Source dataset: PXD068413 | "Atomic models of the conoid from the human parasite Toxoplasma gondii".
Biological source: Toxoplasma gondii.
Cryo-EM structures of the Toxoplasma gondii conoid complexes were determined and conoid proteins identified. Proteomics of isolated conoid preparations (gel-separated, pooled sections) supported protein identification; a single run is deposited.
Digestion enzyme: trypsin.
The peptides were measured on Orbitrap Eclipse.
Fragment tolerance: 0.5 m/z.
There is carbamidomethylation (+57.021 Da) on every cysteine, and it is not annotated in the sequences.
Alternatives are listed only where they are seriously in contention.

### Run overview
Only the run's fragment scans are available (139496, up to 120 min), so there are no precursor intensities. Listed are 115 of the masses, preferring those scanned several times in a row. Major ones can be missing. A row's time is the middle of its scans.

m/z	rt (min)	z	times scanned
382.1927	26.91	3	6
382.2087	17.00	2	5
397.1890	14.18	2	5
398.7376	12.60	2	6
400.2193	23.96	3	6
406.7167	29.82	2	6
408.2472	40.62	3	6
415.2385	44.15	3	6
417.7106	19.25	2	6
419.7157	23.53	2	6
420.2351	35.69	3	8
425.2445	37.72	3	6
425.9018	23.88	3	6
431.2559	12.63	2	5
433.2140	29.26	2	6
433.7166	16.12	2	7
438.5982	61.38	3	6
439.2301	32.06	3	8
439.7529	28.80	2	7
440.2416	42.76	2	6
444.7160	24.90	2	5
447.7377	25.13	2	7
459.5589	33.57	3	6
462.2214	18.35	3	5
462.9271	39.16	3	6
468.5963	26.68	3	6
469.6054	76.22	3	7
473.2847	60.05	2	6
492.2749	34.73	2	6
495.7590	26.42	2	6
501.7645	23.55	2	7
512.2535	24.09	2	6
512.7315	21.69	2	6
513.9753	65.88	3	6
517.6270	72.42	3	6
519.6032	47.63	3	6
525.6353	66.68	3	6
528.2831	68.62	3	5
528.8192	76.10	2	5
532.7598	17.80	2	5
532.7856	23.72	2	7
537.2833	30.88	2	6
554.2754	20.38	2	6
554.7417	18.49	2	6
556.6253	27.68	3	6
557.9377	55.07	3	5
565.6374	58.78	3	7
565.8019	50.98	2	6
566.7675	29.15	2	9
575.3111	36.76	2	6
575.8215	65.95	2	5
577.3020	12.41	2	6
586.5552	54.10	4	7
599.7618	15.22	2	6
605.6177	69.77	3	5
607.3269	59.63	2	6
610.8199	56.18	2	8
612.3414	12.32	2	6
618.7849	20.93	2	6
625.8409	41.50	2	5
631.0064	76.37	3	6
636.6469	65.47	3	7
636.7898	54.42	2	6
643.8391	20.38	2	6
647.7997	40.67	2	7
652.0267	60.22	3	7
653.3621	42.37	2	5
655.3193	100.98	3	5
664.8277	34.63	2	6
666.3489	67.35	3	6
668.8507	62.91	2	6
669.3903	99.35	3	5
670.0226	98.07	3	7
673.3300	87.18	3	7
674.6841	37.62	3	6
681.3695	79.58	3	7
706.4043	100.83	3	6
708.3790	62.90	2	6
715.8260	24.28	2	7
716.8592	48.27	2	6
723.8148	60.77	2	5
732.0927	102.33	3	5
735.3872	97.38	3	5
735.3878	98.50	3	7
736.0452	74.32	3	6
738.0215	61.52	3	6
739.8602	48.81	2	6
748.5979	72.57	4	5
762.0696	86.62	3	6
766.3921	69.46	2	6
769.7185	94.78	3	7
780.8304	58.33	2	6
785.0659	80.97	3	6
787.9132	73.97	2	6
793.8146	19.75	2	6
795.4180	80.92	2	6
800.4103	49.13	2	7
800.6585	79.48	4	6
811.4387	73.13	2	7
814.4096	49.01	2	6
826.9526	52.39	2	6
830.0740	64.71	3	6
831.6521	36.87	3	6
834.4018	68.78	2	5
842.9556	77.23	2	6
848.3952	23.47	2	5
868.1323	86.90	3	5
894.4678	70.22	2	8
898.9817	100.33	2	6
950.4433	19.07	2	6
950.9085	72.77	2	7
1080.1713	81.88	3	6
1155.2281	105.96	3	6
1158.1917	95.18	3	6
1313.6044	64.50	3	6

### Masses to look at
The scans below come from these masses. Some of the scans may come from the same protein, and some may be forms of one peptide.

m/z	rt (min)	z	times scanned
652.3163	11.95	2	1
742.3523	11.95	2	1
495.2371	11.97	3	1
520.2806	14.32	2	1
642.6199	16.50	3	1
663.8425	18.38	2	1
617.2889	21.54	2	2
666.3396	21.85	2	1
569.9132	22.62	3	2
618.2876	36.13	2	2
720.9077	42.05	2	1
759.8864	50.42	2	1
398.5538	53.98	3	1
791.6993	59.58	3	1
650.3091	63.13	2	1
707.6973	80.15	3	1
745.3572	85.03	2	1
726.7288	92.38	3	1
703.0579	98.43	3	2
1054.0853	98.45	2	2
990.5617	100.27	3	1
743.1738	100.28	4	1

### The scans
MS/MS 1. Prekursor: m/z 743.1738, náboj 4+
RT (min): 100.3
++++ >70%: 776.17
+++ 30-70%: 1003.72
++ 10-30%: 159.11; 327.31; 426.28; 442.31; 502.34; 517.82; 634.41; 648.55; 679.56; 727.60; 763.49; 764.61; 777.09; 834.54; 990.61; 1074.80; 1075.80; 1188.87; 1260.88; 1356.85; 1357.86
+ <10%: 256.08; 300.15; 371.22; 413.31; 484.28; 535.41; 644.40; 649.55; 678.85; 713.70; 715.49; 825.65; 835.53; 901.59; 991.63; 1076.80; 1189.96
Candidate peptides: {"DALAAVPKPVLLPSAAVPGVIGVAESEAATR": "90%"}
Protein: Chitinase-like protein CLP1 (CLP1, A0A125YKR8)
Labelled peaks:
159.11 → a2+
300.15 → b3+
371.22 → b4+
442.31 → b5+
634.41 → y6+
678.85 → y14++
713.70 → b15-H2O++
763.49 → y7+
834.54 → y8+
835.53 → y8+ iso1
990.61 → y10+
991.63 → y10+ iso1
1188.87 → b12+
1189.96 → b12+ iso1
1356.85 → y14+
1357.86 → y14+ iso1

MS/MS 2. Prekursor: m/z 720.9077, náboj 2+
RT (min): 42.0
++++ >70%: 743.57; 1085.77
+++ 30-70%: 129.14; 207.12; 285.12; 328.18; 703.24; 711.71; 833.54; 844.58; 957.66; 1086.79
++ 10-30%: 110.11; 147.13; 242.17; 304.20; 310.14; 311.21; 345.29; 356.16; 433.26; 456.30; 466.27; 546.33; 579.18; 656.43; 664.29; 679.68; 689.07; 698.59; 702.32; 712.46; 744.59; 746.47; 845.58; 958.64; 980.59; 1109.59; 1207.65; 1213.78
Candidate peptides: {"GGLGAGALTPEELKK": "99%"}
Protein: Chitinase-like protein CLP1 (CLP1, A0A125YKR8)
Labelled peaks:
129.14 → y1-H2O+
147.13 → y1+
285.12 → b4+
356.16 → b5+
456.30 → a7+
466.27 → b7-H2O+
579.18 → y11++
664.29 → y13++
698.59 → b9+
711.71 → p-H2O++
743.57 → y6+
744.59 → y6+ iso1
844.58 → y7+
845.58 → y7+ iso1
957.66 → y8+
958.64 → y8+ iso1
1085.77 → y10+
1086.79 → y10+ iso1
1213.78 → y12+

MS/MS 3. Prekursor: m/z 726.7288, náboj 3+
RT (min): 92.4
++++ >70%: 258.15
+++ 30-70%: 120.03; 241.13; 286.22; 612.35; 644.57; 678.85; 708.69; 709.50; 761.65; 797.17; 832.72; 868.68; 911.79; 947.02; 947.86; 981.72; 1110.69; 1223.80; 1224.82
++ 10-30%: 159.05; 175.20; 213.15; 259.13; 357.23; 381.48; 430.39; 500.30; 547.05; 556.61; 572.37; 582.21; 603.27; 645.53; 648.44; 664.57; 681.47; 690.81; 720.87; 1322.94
Candidate peptides: {"WVASAAAAGAVIESHLADVALR": "99%"}
Protein: ALG11 mannosyltransferase N-terminal domain-containing protein (TGME49_246982, S8EV72)
Labelled peaks:
175.20 → y1+
258.15 → a2+ or b5++
286.22 → b2+
357.23 → b3+
612.35 → y11++
644.57 → y6+
720.87 → p-H2O+++
761.65 → y15++
797.17 → y16++
832.72 → y17++
911.79 → y19++
947.02 → y20++
981.72 → y9+
1110.69 → y10+
1223.80 → y11+
1224.82 → y11+ iso1
1322.94 → y12+

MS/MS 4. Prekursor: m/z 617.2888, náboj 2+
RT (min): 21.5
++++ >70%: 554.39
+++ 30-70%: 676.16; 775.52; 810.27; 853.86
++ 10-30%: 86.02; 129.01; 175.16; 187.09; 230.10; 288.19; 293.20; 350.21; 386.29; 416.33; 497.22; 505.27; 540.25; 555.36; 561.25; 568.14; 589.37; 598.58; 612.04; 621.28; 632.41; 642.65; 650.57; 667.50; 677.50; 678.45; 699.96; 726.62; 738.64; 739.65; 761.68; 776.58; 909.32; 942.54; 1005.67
Candidate peptides: {"DNTQVDSGELR": "99%"}
Protein: ALG11 mannosyltransferase N-terminal domain-containing protein (TGME49_246982, S8EV72)
Labelled peaks:
86.02 → immonium L/I
175.16 → y1+
230.10 → b2+
288.19 → y2+
540.25 → b5-H2O+
561.25 → y5+
676.16 → y6+
775.52 → y7+
776.58 → y7+ iso1

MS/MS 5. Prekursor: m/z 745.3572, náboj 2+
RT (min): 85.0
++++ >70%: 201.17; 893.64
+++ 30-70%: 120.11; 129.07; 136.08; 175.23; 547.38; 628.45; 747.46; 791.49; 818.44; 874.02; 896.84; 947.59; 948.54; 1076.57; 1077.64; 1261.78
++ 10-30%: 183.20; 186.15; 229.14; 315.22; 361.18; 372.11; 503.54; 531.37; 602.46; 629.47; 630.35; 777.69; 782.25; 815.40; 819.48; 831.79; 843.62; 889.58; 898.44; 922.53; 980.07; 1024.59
Candidate peptides: {"DLGQEEASLWWR": "99%"}
Protein: ALG11 mannosyltransferase N-terminal domain-containing protein (TGME49_246982, S8EV72)
Labelled peaks:
175.23 → y1+
201.17 → a2+
229.14 → b2+
361.18 → y2+
547.38 → y3+
747.46 → y5+
818.44 → y6+
947.59 → y7+
948.54 → y7+ iso1
1076.57 → y8+
1261.78 → y10+

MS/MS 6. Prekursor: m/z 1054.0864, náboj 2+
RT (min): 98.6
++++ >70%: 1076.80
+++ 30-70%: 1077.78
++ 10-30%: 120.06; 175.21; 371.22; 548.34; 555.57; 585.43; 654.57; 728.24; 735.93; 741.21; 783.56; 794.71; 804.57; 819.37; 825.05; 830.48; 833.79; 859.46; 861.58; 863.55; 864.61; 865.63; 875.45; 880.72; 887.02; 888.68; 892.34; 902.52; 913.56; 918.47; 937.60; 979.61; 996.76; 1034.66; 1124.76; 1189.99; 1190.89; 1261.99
Candidate peptides: {"ANVSSLDCALPSPLVLVPVR": "90%"}
Protein: ALG11 mannosyltransferase N-terminal domain-containing protein (TGME49_246982, S8EV72)
Labelled peaks:
175.21 → y1+
371.22 → y3+
819.37 → a8+
825.05 → y15++
830.48 → b8-NH3+
918.47 → b9+
979.61 → y9+
1076.80 → y10+
1077.78 → y10+ iso1
1189.99 → y11+
1190.89 → y11+ iso1

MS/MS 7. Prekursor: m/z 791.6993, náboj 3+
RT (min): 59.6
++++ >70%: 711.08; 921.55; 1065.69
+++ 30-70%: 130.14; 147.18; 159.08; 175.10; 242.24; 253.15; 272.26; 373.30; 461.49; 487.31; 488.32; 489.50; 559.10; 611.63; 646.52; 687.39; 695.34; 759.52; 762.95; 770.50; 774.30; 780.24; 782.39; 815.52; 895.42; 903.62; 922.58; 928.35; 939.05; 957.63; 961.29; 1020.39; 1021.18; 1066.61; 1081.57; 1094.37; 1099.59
Candidate peptides: unassigned

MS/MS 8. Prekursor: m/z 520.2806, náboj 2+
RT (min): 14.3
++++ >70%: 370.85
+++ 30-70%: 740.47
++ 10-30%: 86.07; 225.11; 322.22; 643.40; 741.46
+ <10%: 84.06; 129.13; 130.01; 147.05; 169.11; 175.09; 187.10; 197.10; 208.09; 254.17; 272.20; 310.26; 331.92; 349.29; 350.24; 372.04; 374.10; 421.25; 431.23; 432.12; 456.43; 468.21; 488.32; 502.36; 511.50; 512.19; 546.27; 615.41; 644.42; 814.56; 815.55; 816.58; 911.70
Candidate peptides: {"SHAEAVANLK": "70%", "other": "30%"}
Protein: Chitinase-like protein CLP1 (CLP1, A0A125YKR8), if the peptide is right
Labelled peaks:
86.07 → immonium L/I
129.13 → y1-H2O+
147.05 → y1+
197.10 → a2+
225.11 → b2+
374.10 → y3+
615.41 → y6+
815.55 → y8+
816.58 → y8+ iso1

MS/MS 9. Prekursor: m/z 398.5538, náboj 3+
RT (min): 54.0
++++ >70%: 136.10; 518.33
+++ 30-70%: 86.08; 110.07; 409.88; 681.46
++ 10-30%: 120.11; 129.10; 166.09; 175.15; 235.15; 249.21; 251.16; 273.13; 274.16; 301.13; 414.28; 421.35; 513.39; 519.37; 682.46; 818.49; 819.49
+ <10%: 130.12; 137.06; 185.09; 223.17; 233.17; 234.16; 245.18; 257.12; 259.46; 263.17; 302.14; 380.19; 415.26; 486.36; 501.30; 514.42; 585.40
Candidate peptides: {"VYIHYPFVR": "99%"}
Protein: ALG11 mannosyltransferase N-terminal domain-containing protein (TGME49_246982, S8EV72)
Labelled peaks:
86.08 → immonium L/I
110.07 → immonium H
120.11 → immonium F
136.10 → immonium Y
175.15 → y1+
235.15 → a2+
245.18 → b2-H2O+
263.17 → b2+
409.88 → y6++
421.35 → y3+
513.39 → b4+
518.33 → y4+
519.37 → y4+ iso1
681.46 → y5+
682.46 → y5+ iso1
818.49 → y6+
819.49 → y6+ iso1

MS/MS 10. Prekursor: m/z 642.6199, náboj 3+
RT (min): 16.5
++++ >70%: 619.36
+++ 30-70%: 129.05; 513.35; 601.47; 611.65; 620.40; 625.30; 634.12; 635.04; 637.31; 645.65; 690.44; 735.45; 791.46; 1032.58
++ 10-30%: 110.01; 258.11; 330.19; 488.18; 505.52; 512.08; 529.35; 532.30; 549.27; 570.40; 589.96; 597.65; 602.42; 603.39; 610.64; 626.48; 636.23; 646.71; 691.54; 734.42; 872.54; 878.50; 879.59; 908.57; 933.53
Candidate peptides: {"ESEKYPCGPSTASYHGR": "99%"}
Protein: Chitinase-like protein CLP1 (CLP1, A0A125YKR8)
Labelled peaks:
110.01 → immonium H
488.18 → y9++
532.30 → y4+
619.36 → y5+
620.40 → y5+ iso1
637.31 → b5+
645.65 → y12++
690.44 → y6+
691.54 → y6+ iso1
734.42 → b6+
791.46 → y7+
878.50 → y8+
879.59 → y8+ iso1
933.53 → b8-H2O+
1032.58 → y10+

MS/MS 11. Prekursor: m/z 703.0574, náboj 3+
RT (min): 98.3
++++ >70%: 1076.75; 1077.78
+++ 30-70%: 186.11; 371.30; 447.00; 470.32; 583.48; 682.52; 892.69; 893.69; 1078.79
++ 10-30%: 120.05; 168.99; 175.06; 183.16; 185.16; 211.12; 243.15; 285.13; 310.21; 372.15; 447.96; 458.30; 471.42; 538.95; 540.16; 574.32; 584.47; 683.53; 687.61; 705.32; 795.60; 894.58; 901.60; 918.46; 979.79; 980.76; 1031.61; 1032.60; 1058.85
Same neutral mass as scan 6, at another charge and at about the same time. Shared peaks include that scan's b9+, y1+, y3+, y9+ and y10+.
Candidate peptides: {"ANVSSLDCALPSPLVLVPVR": "99%"}
Protein: ALG11 mannosyltransferase N-terminal domain-containing protein (TGME49_246982, S8EV72)
Labelled peaks:
175.06 → y1+
186.11 → b2+
285.13 → b3+
371.30 → y3+
447.00 → y8++
470.32 → y4+
538.95 → y10++
583.48 → y5+
584.47 → y5+ iso1
682.52 → y6+
683.53 → y6+ iso1
795.60 → y7+
892.69 → y8+
918.46 → b9+
979.79 → y9+
980.76 → y9+ iso1
1031.61 → b10+
1032.60 → b10+ iso1
1076.75 → y10+
1077.78 → y10+ iso1

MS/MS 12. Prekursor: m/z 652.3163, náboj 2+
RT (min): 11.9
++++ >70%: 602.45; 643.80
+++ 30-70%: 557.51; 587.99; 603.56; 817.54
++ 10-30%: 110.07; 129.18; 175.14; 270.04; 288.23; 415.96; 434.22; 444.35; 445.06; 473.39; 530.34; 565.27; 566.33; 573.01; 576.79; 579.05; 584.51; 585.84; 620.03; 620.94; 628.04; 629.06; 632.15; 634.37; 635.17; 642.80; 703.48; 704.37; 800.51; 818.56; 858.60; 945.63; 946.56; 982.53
Candidate peptides: {"ATDAQNTPATASR": "99%"}
Protein: TIC20 (TIC20, S8GBF3)
Labelled peaks:
175.14 → y1+
288.23 → b3+
434.22 → y4+
473.39 → y9++
557.51 → y11-H2O++
566.33 → y11++
602.45 → y6+
603.56 → y6+ iso1
643.80 → p-H2O++
703.48 → y7+
704.37 → y7+ iso1
800.51 → y8-NH3+
817.54 → y8+
818.56 → y8+ iso1
945.63 → y9+
946.56 → y9+ iso1

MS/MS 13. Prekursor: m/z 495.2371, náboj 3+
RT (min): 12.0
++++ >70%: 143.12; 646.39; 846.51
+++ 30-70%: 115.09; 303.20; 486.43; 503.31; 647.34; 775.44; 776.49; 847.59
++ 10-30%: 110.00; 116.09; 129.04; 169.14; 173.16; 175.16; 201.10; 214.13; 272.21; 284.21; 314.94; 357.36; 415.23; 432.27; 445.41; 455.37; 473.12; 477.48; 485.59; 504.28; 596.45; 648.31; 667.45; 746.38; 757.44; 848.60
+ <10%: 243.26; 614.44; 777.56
Candidate peptides: {"GM(ox)THSSEAAAQIHK": "90%"}
Protein: Chitinase-like protein CLP1 (CLP1, A0A125YKR8)
Labelled peaks:
110.00 → immonium H
129.04 → y1-H2O+
284.21 → y2+
596.45 → y5+
667.45 → y6+
746.38 → b7+

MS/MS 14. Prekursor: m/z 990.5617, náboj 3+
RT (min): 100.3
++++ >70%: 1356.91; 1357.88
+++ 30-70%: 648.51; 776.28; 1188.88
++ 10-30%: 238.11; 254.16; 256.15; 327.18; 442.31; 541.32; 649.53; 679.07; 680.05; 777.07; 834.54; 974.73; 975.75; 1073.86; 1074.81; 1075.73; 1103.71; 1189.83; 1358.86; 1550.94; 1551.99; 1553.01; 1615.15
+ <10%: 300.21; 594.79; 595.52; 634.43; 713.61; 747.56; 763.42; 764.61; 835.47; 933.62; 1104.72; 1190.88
Same neutral mass as scan 1, at another charge and at about the same time. Recurring here: scan 1's b3+, b5+, b12+, y6+, y7+, y8+, y14+ and y14++.
Candidate peptides: {"DALAAVPKPVLLPSAAVPGVIGVAESEAATR": "90%"}
Protein: Chitinase-like protein CLP1 (CLP1, A0A125YKR8)
Labelled peaks:
300.21 → b3+
442.31 → b5+
541.32 → b6+
634.43 → y6+
679.07 → y14++
713.61 → b15-H2O++
763.42 → y7+
834.54 → y8+
835.47 → y8+ iso1
933.62 → y9+
1103.71 → y11+
1104.72 → y11+ iso1
1188.88 → b12+
1189.83 → b12+ iso1
1356.91 → y14+
1357.88 → y14+ iso1

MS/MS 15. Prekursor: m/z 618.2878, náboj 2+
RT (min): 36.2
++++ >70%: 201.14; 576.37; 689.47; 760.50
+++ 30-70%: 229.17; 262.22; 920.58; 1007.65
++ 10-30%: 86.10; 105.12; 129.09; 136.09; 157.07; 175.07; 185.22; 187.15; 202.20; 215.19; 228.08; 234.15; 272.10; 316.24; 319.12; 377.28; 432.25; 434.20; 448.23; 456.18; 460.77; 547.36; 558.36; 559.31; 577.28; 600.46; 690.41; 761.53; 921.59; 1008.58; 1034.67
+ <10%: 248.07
Candidate peptides: {"DLSCAIQADSR": "99%"}
Protein: Chitinase-like protein CLP1 (CLP1, A0A125YKR8)
Labelled peaks:
86.10 → immonium L/I
175.07 → y1+
201.14 → a2+
229.17 → b2+
262.22 → y2+
316.24 → b3+
377.28 → y3+
448.23 → y4+
460.77 → y8++
547.36 → b5+
558.36 → y5-H2O+
559.31 → y5-NH3+
576.37 → y5+
577.28 → y5+ iso1
689.47 → y6+
690.41 → y6+ iso1
760.50 → y7+
761.53 → y7+ iso1
920.58 → y8+
921.59 → y8+ iso1
1007.65 → y9+
1008.58 → y9+ iso1

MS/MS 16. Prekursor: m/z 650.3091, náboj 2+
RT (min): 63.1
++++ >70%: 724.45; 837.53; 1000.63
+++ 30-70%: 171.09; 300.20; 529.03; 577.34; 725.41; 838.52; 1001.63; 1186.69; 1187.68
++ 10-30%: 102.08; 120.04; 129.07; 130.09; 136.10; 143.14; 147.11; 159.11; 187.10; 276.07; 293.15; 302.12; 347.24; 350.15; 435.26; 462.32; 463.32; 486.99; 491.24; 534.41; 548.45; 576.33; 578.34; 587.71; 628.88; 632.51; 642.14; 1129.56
Candidate peptides: {"LGEYLFDDAEK": "99%"}
Protein: Chitinase-like protein CLP1 (CLP1, A0A125YKR8)
Labelled peaks:
120.04 → immonium F
130.09 → y1-NH3+
136.10 → immonium Y
143.14 → a2+
147.11 → y1+
171.09 → b2+
300.20 → b3+
347.24 → y3+
435.26 → a4+
462.32 → y4+
463.32 → b4+
548.45 → a5+
576.33 → b5+
577.34 → y5+
578.34 → y5+ iso1
724.45 → y6+
725.41 → y6+ iso1
837.53 → y7+
1000.63 → y8+
1001.63 → y8+ iso1
1129.56 → y9+
1186.69 → y10+
1187.68 → y10+ iso1

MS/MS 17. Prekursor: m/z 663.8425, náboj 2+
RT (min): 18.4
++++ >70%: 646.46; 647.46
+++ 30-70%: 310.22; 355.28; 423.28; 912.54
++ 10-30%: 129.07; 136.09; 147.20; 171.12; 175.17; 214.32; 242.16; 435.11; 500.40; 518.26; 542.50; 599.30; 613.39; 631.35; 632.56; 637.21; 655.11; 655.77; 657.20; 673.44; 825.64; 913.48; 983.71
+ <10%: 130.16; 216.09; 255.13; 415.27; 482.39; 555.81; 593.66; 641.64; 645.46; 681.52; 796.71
Candidate peptides: {"AGSQASGSAGAPLPR": "99%"}
Protein: RNA polymerase III RPC4 (TGME49_219600, S8EQU4)
Labelled peaks:
129.07 → b2+
175.17 → y1+
216.09 → b3+
415.27 → b5+
482.39 → y4+
646.46 → b8+
655.11 → p-H2O++
681.52 → y7+
825.64 → y9+
912.54 → y10+
913.48 → y10+ iso1
983.71 → y11+

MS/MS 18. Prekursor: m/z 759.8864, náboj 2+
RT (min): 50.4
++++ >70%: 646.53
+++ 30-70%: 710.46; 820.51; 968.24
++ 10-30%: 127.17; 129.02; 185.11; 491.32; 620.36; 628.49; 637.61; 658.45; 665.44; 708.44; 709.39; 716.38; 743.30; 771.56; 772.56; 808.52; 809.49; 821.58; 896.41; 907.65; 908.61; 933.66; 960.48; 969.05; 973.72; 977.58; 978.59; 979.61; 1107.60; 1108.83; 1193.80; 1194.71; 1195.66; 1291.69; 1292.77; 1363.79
Candidate peptides: {"GGLPSSSLSLEASEGK": "90%"}
Protein: ALG11 mannosyltransferase N-terminal domain-containing protein (TGME49_246982, S8EV72)
Labelled peaks:
491.32 → y5+
620.36 → y6+
637.61 → y13-H2O++
646.53 → y13++
716.38 → y7-NH3+
820.51 → y8+
821.58 → y8+ iso1
933.66 → y9+
1107.60 → y11+
1194.71 → y12+
1195.66 → y12+ iso1
1291.69 → y13+
1292.77 → y13+ iso1

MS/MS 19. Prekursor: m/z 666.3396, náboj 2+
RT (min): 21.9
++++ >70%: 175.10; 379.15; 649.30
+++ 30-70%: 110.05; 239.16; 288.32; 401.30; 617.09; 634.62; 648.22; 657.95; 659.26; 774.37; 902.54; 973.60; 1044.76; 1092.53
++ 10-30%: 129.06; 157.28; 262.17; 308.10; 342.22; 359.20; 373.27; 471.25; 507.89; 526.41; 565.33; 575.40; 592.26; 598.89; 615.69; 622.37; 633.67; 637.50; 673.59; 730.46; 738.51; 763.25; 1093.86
Candidate peptides: no confident match

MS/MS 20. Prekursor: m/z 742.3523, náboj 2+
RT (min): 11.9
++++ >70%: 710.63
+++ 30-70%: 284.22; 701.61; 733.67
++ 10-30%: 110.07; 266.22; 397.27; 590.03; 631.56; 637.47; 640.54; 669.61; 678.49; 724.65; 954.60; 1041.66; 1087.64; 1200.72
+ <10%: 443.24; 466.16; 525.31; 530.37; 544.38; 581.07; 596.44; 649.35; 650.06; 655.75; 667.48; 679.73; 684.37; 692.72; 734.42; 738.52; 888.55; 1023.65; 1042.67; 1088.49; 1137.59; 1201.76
The same neutral mass as scan 13, at another charge and at about the same time. The peaks in common include that scan's y2+, y5+ and y6+.
Candidate peptides: {"GM(ox)THSSEAAAQIHK": "99%"}
Protein: Chitinase-like protein CLP1 (CLP1, A0A125YKR8)
Labelled peaks:
110.07 → immonium H
266.22 → y2-H2O+
284.22 → y2+
397.27 → y3+
443.24 → b4+
525.31 → y4+
530.37 → b5+
544.38 → b11++
581.07 → y11-H2O++
590.03 → y11++
596.44 → y5+
631.56 → y12-H2O++
640.54 → y12++
649.35 → y6-H2O+
667.48 → y6+
669.61 → b13++
733.67 → p-H2O++
738.52 → y7+
888.55 → b9+
954.60 → y9+
1023.65 → y10-H2O+
1041.66 → y10+
1042.67 → y10+ iso1
1087.64 → b11+
1088.49 → b11+ iso1
1200.72 → b12+
1201.76 → b12+ iso1

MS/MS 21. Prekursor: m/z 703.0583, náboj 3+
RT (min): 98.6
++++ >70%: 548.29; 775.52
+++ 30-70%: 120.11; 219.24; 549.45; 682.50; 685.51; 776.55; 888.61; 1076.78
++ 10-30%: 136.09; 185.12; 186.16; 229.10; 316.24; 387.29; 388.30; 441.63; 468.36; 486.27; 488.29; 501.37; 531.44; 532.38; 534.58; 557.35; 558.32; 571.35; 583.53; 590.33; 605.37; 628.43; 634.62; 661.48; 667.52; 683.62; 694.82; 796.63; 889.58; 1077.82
Same precursor as scan 11 and at about the same time. Shared peaks include scan 11's y5+, y6+ and y10+.
Candidate peptides: {"ANVSSLDCALPSPLVLVPVR": "60%", "other": "40%"}
Protein: ALG11 mannosyltransferase N-terminal domain-containing protein (TGME49_246982, S8EV72), if the peptide is right
Labelled peaks:
583.53 → y5+
682.50 → y6+
1076.78 → y10+
1077.82 → y10+ iso1

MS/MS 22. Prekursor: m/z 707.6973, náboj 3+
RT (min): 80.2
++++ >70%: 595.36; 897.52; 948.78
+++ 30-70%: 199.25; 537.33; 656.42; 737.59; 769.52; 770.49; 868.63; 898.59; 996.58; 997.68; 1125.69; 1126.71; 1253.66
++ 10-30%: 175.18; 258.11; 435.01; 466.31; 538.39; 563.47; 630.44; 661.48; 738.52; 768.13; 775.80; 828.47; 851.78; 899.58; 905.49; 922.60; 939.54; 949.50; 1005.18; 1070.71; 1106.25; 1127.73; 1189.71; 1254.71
Candidate peptides: {"NKLDANIVQEVCSLAYQR": "99%"}
Protein: ALG11 mannosyltransferase N-terminal domain-containing protein (TGME49_246982, S8EV72)
Labelled peaks:
175.18 → y1+
435.01 → b8++
466.31 → y3+
537.33 → y4+
538.39 → y4+ iso1
563.47 → y9++ or b10++
656.42 → b6+
737.59 → y6+
738.52 → y6+ iso1
769.52 → b7+
770.49 → b7+ iso1
828.47 → b15++
868.63 → b8+
897.52 → y7+
898.59 → y7+ iso1
996.58 → y8+
1125.69 → b10+ or y9+
1253.66 → y10+
1254.71 → y10+ iso1

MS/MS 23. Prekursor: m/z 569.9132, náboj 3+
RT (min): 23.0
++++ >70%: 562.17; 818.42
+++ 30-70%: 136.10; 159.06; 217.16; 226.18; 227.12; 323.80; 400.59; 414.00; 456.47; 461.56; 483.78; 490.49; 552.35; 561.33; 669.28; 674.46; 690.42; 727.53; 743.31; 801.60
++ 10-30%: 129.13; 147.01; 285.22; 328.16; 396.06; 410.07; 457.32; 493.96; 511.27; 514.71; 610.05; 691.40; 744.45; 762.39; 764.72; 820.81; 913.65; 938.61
Candidate peptides: no confident match

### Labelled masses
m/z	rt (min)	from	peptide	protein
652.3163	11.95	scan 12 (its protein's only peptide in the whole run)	ATDAQNTPATASR	TIC20 (rests on one peptide)
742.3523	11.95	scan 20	GM(ox)THSSEAAAQIHK	CLP1
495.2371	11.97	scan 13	GM(ox)THSSEAAAQIHK	CLP1
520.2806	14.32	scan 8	SHAEAVANLK (uncertain)	CLP1, if the peptide is right
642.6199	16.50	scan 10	ESEKYPCGPSTASYHGR	CLP1
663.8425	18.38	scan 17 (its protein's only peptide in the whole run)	AGSQASGSAGAPLPR	RNA polymerase III RPC4 (S8EQU4) (rests on one peptide)
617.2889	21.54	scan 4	DNTQVDSGELR	ALG11 mannosyltransferase N-terminal domain-containing protein (S8EV72)
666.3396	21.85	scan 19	unassigned	-
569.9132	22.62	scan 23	unassigned	-
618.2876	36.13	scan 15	DLSCAIQADSR	CLP1
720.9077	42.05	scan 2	GGLGAGALTPEELKK	CLP1
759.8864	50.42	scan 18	GGLPSSSLSLEASEGK	ALG11 mannosyltransferase N-terminal domain-containing protein (S8EV72)
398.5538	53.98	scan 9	VYIHYPFVR	ALG11 mannosyltransferase N-terminal domain-containing protein (S8EV72)
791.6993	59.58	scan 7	unassigned	-
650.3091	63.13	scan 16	LGEYLFDDAEK	CLP1
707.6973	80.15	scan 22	NKLDANIVQEVCSLAYQR	ALG11 mannosyltransferase N-terminal domain-containing protein (S8EV72)
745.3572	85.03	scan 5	DLGQEEASLWWR	ALG11 mannosyltransferase N-terminal domain-containing protein (S8EV72)
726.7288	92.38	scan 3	WVASAAAAGAVIESHLADVALR	ALG11 mannosyltransferase N-terminal domain-containing protein (S8EV72)
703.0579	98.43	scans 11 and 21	ANVSSLDCALPSPLVLVPVR	ALG11 mannosyltransferase N-terminal domain-containing protein (S8EV72)
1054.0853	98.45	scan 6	ANVSSLDCALPSPLVLVPVR	ALG11 mannosyltransferase N-terminal domain-containing protein (S8EV72)
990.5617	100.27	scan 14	DALAAVPKPVLLPSAAVPGVIGVAESEAATR	CLP1
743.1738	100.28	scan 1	DALAAVPKPVLLPSAAVPGVIGVAESEAATR	CLP1

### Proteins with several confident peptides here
- Scans 1, 2, 10, 13, 14, 15, 16 and 20: 6 peptides of Chitinase-like protein CLP1 (CLP1, A0A125YKR8). These scans cover residues 111-135, 187-203, 217-227, 326-356 and 369-383 of its 714 residues. Scan 8 may belong here too.
- Scans 3, 4, 5, 6, 9, 11, 18 and 22: 7 peptides of ALG11 mannosyltransferase N-terminal domain-containing protein (TGME49_246982, S8EV72). These scans cover residues 281-316, 426-434, 690-707, 781-792, 810-831 and 834-844 of its 1042 residues. Scan 21 may belong here too.